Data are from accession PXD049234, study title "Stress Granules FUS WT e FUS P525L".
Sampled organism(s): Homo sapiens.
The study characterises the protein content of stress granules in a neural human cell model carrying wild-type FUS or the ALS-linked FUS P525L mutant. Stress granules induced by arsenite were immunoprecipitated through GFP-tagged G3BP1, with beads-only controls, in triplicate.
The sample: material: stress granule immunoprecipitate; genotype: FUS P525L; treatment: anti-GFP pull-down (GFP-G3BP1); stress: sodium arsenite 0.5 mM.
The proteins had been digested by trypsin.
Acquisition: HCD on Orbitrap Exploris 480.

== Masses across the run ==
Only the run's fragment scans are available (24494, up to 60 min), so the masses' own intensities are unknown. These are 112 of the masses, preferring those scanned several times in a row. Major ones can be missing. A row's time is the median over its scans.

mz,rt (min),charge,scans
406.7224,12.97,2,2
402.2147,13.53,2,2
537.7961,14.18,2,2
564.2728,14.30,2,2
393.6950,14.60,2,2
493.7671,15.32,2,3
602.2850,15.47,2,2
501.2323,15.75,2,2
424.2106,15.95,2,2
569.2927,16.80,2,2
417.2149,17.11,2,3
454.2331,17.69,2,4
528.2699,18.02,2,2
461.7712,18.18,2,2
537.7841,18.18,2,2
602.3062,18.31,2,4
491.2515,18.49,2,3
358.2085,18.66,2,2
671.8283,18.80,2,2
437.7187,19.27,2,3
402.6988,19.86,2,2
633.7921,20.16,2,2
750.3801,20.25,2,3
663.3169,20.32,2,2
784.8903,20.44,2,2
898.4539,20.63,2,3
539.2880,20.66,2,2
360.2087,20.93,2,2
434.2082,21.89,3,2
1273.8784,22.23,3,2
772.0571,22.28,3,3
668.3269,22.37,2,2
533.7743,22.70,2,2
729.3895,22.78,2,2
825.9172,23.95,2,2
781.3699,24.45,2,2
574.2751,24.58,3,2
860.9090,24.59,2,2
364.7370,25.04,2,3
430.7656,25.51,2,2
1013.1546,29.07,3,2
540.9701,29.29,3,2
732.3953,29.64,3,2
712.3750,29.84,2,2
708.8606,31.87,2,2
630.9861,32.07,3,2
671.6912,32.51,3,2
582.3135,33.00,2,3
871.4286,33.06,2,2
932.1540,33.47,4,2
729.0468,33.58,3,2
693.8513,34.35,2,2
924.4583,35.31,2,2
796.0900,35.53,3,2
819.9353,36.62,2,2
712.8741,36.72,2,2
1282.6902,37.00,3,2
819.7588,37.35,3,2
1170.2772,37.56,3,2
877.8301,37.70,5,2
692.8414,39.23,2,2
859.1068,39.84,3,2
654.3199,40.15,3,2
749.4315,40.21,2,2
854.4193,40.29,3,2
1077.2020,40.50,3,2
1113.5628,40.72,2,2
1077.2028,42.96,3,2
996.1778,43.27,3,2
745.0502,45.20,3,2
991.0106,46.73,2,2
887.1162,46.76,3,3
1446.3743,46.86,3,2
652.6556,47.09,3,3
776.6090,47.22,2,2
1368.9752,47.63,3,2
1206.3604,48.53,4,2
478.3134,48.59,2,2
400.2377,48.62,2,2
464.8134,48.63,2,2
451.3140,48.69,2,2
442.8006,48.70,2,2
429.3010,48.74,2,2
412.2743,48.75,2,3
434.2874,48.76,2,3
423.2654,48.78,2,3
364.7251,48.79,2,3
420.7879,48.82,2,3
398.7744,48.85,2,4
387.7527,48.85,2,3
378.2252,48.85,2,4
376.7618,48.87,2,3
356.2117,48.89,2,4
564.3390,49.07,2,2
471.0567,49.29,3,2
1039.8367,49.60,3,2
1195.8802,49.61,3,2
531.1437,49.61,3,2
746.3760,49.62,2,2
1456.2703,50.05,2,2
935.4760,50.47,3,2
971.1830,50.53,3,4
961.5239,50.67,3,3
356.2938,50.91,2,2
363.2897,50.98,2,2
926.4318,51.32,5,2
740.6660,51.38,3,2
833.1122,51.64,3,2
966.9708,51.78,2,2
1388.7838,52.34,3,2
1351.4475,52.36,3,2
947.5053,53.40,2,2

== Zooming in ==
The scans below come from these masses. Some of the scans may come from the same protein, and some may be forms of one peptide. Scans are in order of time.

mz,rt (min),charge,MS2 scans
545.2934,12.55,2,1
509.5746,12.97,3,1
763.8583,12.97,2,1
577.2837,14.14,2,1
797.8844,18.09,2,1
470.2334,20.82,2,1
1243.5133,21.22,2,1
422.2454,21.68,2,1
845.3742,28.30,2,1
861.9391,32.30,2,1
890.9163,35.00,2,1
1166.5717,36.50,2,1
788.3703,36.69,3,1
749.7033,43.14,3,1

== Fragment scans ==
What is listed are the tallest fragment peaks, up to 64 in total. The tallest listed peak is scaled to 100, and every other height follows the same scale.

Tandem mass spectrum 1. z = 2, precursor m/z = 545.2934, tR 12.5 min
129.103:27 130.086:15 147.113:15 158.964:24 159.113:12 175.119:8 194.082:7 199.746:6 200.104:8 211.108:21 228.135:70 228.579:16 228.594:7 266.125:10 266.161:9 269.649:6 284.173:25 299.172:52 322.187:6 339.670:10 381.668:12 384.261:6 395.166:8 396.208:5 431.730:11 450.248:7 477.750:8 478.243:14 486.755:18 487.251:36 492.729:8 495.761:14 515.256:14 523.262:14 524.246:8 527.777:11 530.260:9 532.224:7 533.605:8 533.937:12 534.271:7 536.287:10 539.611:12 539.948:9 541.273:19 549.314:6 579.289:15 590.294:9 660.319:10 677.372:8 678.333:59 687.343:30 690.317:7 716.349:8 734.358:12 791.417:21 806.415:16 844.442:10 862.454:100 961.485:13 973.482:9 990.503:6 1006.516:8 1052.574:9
Candidate peptides:
1. VQAIHQEHK: confident, 99%
Fragment ions:
862.454  y7
228.135  b2
678.333  y5
299.172  b3
487.251  y8-17^2+
129.103  y1-18
284.173  y2
211.108  b2-17
791.417  y6
541.273  y4
486.755  y8-18^2+
806.415  b7
130.086  y1-17
147.113  y1
523.262  y4-18
495.761  y8^2+
431.730  y7^2+
844.442  y7-18
339.670  y5^2+
536.287  precursor-18^2+
660.319  y5-18
266.125  int HQ
973.482  y8-17
266.161  y2-18
677.372  b6
524.246  y4-17
200.104  int QA
395.166  int HQE
450.248  int QAIH
532.224  int HQEH
990.503  y8
322.187  int AIH
549.314  b5
396.208  y6^2+

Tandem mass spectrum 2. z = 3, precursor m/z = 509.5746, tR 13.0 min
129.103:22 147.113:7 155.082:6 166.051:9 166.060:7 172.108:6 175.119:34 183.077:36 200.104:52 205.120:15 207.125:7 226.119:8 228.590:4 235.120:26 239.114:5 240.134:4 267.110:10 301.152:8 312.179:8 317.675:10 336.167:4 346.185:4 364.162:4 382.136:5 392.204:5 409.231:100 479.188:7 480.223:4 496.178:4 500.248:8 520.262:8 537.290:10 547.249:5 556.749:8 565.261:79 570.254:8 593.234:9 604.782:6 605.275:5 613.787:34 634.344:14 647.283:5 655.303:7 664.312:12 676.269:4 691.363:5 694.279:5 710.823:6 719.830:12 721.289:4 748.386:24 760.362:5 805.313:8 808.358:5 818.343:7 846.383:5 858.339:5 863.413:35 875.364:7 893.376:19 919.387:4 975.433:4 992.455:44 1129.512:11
Candidate peptides:
1. AQTPHEDGGPQPHR: confident, 99%
Fragment ions:
409.231  y3
565.261  y10^2+
200.104  b2
992.455  y9
183.077  b2-17
863.413  y8
613.787  y11^2+
175.119  y1
235.120  int PH
748.386  y7
893.376  b9
205.120  y3^2+
634.344  y5
664.312  b6
719.830  y13-17^2+
1129.512  y10
267.110  int HE
537.290  y4
317.675  y5^2+
593.234  int PHEDGG
226.119  int PQ
556.749  y10-17^2+
312.179  y2
520.262  y4-17
301.152  b3
818.343  b8-18
207.125  int PH-28
479.188  int PHED
875.364  b9-18
655.303  y12-18^2+
155.082  int GP
172.108  a2
604.782  y11-18^2+
382.136  int HED
647.283  b6-17
239.114  int HE-28
691.363  y6
846.383  y8-17
605.275  y11-17^2+
392.204  y3-17
975.433  y9-17
346.185  y6^2+
336.167  int TPH
364.162  int PHE

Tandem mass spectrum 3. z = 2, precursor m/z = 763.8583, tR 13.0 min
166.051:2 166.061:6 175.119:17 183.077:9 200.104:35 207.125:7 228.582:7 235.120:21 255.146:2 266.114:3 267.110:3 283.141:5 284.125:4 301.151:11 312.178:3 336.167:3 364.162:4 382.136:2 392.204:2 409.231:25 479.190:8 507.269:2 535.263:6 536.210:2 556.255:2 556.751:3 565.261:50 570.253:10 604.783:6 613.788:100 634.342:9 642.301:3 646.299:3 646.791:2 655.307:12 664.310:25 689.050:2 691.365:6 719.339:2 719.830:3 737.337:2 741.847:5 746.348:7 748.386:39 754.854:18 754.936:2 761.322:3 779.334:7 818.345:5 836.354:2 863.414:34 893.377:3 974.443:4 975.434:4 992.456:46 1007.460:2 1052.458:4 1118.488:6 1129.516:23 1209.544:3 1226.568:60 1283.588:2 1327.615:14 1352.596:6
Same neutral mass as scan 2, at another charge and at about the same time. The peaks in common include scan 2's y5, y6, y7, y8, y9, y10, y10^2+ and y11^2+.
Candidate peptides:
1. AQTPHEDGGPQPHR: confident, 99%
Fragment ions:
613.788  y11^2+
1226.568  y11
565.261  y10^2+
992.456  y9
748.386  y7
200.104  b2
863.414  y8
409.231  y3
664.310  b6
1129.516  y10
235.120  int PH
754.854  precursor-18^2+
175.119  y1
1327.615  y12
655.307  y12-18^2+
301.151  b3
183.077  b2-17
634.342  y5
479.190  int PHED
779.334  b7
207.125  int PH-28
1118.488  b11
535.263  b5
1352.596  b13
604.783  y11-18^2+
691.365  y6
283.141  b3-18
818.345  b8-18
284.125  b3-17
974.443  y9-18
364.162  int PHE
975.434  y9-17
893.377  b9
267.110  int HE
336.167  int TPH
646.299  b6-18
556.751  y10-17^2+
1209.544  y11-17
761.322  b7-18
719.830  y13-17^2+
312.178  y2
392.204  y3-17
556.255  y10-18^2+
382.136  int HED
507.269  a5
719.339  y13-18^2+
536.210  int PHEDG
836.354  b8

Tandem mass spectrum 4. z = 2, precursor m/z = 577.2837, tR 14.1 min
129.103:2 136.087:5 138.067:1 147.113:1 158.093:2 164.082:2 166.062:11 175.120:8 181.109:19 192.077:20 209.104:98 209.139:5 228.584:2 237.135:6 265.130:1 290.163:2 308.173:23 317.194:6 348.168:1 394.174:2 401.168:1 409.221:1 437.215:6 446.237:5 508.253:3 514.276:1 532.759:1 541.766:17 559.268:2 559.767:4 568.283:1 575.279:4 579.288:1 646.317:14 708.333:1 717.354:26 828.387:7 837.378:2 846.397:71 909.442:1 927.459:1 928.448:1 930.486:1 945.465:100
Candidate peptides:
1. AHVEAAEEAAR: confident, 99%
Fragment ions:
945.465  y9
209.104  b2
846.397  y8
717.354  y7
308.173  b3
181.109  a2
541.766  y10^2+
646.317  y6
175.120  y1
828.387  y8-18
437.215  b4
237.135  int HV
317.194  y3
446.237  y4
209.139  int HV-28
575.279  y5
508.253  b5
290.163  b3-18
158.093  y1-17
837.378  b8
409.221  a4
568.283  precursor-18^2+
927.459  y9-18
579.288  b6
928.448  y9-17
532.759  y10-18^2+
708.333  b7
401.168  int EAAE

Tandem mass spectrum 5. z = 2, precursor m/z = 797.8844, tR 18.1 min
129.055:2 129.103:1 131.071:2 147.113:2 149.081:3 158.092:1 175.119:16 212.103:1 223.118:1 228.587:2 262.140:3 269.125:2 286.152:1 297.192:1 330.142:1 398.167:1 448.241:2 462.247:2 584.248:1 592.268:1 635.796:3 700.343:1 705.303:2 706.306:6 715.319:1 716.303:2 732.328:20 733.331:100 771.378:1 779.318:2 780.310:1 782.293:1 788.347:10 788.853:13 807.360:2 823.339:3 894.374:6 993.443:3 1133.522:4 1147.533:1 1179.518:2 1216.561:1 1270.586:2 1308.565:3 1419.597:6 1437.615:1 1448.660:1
Candidate peptides:
1. GPGLHGC[+57.0215]QPGSVSVDK: probable, 90%
Fragment ions:
1133.522  y11
635.796  y12^2+
262.140  y2
807.360  b8
462.247  b5
1270.586  y12
448.241  y4
147.113  y1
1147.533  b12
1448.660  b15
212.103  b3
129.103  y1-18
1216.561  b13-18

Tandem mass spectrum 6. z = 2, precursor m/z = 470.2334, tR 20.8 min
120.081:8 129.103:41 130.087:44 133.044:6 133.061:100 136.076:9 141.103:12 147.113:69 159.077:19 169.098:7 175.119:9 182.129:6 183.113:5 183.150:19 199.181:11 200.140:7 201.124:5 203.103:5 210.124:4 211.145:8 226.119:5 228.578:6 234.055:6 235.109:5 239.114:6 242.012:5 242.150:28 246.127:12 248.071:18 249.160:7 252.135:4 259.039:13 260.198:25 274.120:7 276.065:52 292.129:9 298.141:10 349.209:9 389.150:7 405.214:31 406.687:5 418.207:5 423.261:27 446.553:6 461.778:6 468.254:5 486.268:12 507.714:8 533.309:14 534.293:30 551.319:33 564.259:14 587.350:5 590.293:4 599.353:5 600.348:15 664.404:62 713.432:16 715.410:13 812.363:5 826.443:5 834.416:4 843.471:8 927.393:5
Candidate peptides:
1. DC[+57.0215]IQYIK: confident, 99%
Fragment ions:
147.113  y1
664.404  y5
276.065  b2
130.087  y1-17
129.103  y1-18
551.319  y4
405.214  int IQY
534.293  y4-17
423.261  y3
260.198  y2
248.071  a2
533.309  y4-18
136.076  immonium Y
389.150  b3
133.044  immonium C(cam)

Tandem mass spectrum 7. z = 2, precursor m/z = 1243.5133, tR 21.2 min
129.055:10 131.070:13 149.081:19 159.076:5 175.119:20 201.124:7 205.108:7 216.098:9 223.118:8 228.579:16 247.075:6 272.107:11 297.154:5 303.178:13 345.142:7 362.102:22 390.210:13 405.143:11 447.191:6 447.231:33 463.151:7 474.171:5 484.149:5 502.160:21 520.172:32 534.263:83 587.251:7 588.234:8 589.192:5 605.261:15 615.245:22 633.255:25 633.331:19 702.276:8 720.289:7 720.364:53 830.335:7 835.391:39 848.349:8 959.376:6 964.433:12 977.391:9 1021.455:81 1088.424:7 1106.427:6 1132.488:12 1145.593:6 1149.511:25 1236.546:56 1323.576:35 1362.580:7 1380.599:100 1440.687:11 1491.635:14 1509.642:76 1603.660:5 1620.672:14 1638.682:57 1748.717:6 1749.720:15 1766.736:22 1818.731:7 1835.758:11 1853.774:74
Candidate peptides:
1. GTMDDISQEEGSSQGEDSVSGSQR: confident, 99%
Fragment ions:
1380.599  y14
534.263  y5
1021.455  y10
1509.642  y15
1853.774  y18
1638.682  y16
1236.546  y12
720.364  y7
835.391  y8
1323.576  y13
447.231  y4
520.172  b5
633.255  b6
1149.511  y11
1766.736  y17
615.245  b6-18
362.102  int MDD
502.160  b5-18
175.119  y1
633.331  y6
605.261  a6
1749.720  y17-17
1491.635  y15-18
1620.672  y16-18
390.210  y3
303.178  y2
964.433  y9
1132.488  y11-17
1835.758  y18-18
272.107  b3-18
405.143  b4
977.391  b9
216.098  int SQ
702.276  b7-18
848.349  b8
720.289  b7
201.124  int IS
1088.424  b10-18
463.151  int TMDD
1362.580  y14-18
345.142  int SQE
830.335  b8-18
959.376  b9-18
1748.717  y17-18
247.075  int MD
1106.427  b10
159.076  b2

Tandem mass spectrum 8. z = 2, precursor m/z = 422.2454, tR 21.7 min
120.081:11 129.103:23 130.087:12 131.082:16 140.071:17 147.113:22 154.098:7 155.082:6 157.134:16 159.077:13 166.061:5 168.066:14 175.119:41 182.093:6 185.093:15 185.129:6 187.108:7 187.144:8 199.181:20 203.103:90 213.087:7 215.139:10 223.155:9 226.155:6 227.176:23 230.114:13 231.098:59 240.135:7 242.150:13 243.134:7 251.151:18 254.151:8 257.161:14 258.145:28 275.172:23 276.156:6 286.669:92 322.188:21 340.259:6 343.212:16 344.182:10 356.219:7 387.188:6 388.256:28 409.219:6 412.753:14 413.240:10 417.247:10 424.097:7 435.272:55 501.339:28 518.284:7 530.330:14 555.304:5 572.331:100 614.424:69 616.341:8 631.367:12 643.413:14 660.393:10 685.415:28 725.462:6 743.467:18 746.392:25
Candidate peptides:
1. GTIHIFR: probable, 85%
2. SALHLFR: unlikely, 10%
Fragment ions (best match):
572.331  y4
286.669  y4^2+
435.272  y3
175.119  y1
685.415  y5
322.188  y2
343.212  y5^2+
131.082  a2
159.077  b2
120.081  immonium F
413.240  precursor-18^2+
254.151  b3-18
409.219  b4
555.304  y4-17

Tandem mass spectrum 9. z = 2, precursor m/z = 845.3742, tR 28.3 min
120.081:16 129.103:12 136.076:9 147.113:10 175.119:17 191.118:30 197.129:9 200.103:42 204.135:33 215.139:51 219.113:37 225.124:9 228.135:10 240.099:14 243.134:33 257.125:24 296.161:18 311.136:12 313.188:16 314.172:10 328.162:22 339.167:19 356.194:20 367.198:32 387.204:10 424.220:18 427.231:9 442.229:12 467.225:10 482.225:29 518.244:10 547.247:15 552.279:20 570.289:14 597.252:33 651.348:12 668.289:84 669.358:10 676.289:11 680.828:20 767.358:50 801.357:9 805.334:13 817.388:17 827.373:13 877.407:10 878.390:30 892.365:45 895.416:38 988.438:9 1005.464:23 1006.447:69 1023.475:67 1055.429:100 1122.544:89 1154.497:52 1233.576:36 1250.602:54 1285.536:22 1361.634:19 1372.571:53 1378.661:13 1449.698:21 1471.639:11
Candidate peptides:
1. AFVSMVYSEEGAEDR: confident, 99%
Fragment ions:
1055.429  y9
1372.571  y12
1154.497  y10
892.365  y8
219.113  b2
191.118  a2
1285.536  y11
175.119  y1
120.081  immonium F
547.247  y5
805.334  y7
676.289  y6
1471.639  y13
518.244  b5-18
387.204  b4-18
136.076  immonium Y

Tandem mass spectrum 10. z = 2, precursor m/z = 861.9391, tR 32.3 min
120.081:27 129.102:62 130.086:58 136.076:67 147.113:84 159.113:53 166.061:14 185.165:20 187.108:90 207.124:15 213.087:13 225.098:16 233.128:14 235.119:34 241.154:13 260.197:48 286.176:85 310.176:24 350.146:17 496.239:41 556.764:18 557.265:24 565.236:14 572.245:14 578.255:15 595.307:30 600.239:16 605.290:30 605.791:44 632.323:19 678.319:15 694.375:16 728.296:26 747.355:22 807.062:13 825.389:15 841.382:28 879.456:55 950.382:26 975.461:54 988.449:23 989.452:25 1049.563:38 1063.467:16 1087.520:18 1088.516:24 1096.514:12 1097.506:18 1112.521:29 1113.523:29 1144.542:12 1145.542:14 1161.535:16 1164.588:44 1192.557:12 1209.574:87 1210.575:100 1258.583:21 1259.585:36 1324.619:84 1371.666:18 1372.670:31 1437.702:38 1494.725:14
Candidate peptides:
1. SVVIC[+57.0215]DGLGQVVGEYK: confident, 99%
Fragment ions:
187.108  b2
286.176  b3
147.113  y1
1324.619  y12
136.076  immonium Y
129.102  y1-18
130.086  y1-17
879.456  y8
159.113  a2
1164.588  y11
496.239  y4
1437.702  y13
1049.563  y10
595.307  y5
310.176  y2
694.375  y6

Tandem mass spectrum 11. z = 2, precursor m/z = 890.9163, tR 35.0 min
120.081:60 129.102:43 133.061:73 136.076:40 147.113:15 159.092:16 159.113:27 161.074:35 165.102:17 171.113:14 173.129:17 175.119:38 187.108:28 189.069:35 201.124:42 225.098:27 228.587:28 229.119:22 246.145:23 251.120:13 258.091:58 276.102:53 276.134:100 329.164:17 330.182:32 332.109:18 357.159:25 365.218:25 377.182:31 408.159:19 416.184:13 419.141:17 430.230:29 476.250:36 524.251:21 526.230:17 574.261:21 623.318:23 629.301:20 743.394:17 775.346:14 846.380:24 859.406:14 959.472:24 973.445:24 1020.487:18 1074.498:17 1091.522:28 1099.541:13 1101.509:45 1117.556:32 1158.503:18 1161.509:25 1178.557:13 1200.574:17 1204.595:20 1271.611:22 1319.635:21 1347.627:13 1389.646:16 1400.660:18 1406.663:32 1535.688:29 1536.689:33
Candidate peptides: unknown

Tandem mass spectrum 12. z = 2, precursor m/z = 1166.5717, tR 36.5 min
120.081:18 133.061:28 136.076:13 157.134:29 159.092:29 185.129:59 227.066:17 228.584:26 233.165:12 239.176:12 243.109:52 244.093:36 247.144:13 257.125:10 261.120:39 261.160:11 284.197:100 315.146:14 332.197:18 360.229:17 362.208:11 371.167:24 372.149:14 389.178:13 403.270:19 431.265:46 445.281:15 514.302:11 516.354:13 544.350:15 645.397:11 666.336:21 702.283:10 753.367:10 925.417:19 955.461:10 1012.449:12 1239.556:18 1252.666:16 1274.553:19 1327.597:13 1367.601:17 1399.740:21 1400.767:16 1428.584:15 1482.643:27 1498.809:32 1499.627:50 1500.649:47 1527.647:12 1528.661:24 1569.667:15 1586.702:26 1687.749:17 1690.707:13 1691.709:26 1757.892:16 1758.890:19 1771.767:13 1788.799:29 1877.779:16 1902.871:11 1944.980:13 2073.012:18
Candidate peptides:
1. ALVFLTTSPQGHFVGSDWQQN: confident, 99%
Fragment ions:
284.197  b3
185.129  b2
243.109  y2-18
431.265  b4
261.120  y2
244.093  y2-17
1498.809  b14
159.092  immonium W
157.134  a2
1788.799  y16
133.061  y1
1482.643  y13-17
1586.702  y14
371.167  y3-18
666.336  int PQGHFV
1399.740  b13
403.270  a4
1274.553  y11
1758.890  b17 isotope
120.081  immonium F
360.229  int LVF
1687.749  y15
1757.892  b17
1252.666  b12
544.350  b5
1569.667  y14-17
372.149  y3-17
315.146  int WQ
247.144  int VF
1771.767  y16-17
389.178  y3
516.354  a5
233.165  int FL-28
261.160  int FL
362.208  int FLT
645.397  b6
257.125  int QQ

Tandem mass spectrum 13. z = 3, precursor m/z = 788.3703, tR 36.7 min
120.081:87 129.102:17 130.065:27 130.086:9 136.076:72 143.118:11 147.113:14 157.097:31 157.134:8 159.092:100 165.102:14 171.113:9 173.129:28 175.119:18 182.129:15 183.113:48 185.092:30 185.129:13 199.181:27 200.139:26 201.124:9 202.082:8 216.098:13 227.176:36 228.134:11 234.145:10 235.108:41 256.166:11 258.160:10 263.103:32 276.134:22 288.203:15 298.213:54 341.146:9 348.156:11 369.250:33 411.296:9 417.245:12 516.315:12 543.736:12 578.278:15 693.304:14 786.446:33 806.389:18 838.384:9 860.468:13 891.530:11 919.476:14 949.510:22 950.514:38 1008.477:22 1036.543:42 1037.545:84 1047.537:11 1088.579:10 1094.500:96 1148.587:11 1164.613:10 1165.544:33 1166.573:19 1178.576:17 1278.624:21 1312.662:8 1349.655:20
Candidate peptides:
1. SPYPQDFHNVMQLLDSQESK: confident, 99%
Fragment ions:
120.081  immonium F
136.076  immonium Y
157.097  a2
185.092  b2
1008.477  y17^2+
806.389  y7
129.102  y1-18
1178.576  y10
578.278  y5
919.476  y8
147.113  y1
693.304  y6
543.736  b9^2+
348.156  b3
1047.537  y9
234.145  y2
130.086  y1-17
341.146  int PQD
Apparently also in the isolation window: DFFQSYGNVVELR, 2+, precursor 787.38. Ions: y1 175.119, b2 263.103, y2 288.203, y3 417.245, y4 516.315, y7 786.446, y8 949.510, y9 1036.543

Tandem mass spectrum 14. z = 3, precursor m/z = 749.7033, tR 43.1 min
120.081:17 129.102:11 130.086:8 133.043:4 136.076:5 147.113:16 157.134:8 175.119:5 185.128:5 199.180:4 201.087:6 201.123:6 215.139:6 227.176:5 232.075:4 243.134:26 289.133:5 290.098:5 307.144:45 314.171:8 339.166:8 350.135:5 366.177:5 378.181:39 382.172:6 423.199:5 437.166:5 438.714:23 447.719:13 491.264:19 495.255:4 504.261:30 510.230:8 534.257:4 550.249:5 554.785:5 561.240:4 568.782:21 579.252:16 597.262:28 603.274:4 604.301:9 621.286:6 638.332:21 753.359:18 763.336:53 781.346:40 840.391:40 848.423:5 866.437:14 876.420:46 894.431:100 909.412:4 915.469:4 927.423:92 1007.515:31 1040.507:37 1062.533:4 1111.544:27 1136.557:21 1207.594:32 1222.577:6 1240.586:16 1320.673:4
Candidate peptides:
1. [+42.0106]-VSHGSSPSLLEALSSDFLAC[+57.0215]K: confident, 99%
Fragment ions:
894.431  b9
927.423  y8
763.336  b8-18
876.420  b9-18
307.144  y2
781.346  b8
840.391  y7
378.181  y3
1040.507  y9
1207.594  b12
1007.515  b10
504.261  b10^2+
597.262  b6
1111.544  y10
243.134  int LE
438.714  b9-18^2+
568.782  b11^2+
638.332  y5
1136.557  b11
491.264  y4
753.359  y6
120.081  immonium F
1240.586  y11
147.113  y1
579.252  b6-18
866.437  a9
447.719  b9^2+
129.102  y1-18
604.301  b12^2+
130.086  y1-17
510.230  b5
157.134  int AL-28
314.171  int LEA
1222.577  y11-18
201.087  int EA
382.172  b8-18^2+
201.123  a2
215.139  int LE-28
437.166  int SSDF
290.098  int SSD
423.199  b4
185.128  int AL
289.133  y2-18
350.135  int SDF
366.177  b3
227.176  int LL
1320.673  b13
909.412  y8-18
199.180  int LL-28
232.075  int AC[+57.0215]
495.255  b10-18^2+
133.043  immonium C(cam)

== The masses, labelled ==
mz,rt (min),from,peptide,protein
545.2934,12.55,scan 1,VQAIHQEHK,DZIP1
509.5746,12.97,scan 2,AQTPHEDGGPQPHR,TRIM56
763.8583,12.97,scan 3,AQTPHEDGGPQPHR,TRIM56
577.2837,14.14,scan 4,AHVEAAEEAAR,TRIM56
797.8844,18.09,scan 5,GPGLHGC[+57.0215]QPGSVSVDK,TRIM56
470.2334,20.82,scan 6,DC[+57.0215]IQYIK,SMC1A
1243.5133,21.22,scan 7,GTMDDISQEEGSSQGEDSVSGSQR,SMC1A
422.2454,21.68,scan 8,GTIHIFR,TRIM56 (or a close relative)
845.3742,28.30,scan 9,AFVSMVYSEEGAEDR,SMC1A
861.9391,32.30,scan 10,SVVIC[+57.0215]DGLGQVVGEYK,TRIM56
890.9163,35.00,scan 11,unassigned,-
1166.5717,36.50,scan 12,ALVFLTTSPQGHFVGSDWQQN,TRIM56
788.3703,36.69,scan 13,SPYPQDFHNVMQLLDSQESK,DZIP1
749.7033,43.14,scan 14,[+42.0106]-VSHGSSPSLLEALSSDFLAC[+57.0215]K,TRIM56

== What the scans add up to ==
- Scans 1 and 13: 2 peptides of Cilium assembly protein DZIP1 (DZIP1, Q86YF9). These scans cover residues 354-373 and 378-386 of its 867 residues.
- Scans 2, 3, 4, 5, 8, 10, 12 and 14: 7 peptides of E3 ubiquitin-protein ligase TRIM56 (TRIM56, Q9BRZ2). These scans cover residues 2-22, 279-289, 440-453, 636-688 and 743-749 of its 755 residues. 1 of the peptides could also come from a close relative.
- Scans 6, 7 and 9: 3 peptides of Structural maintenance of chromosomes protein 1A (SMC1A, Q14683). These scans cover residues 78-92, 555-561 and 945-968 of its 1233 residues.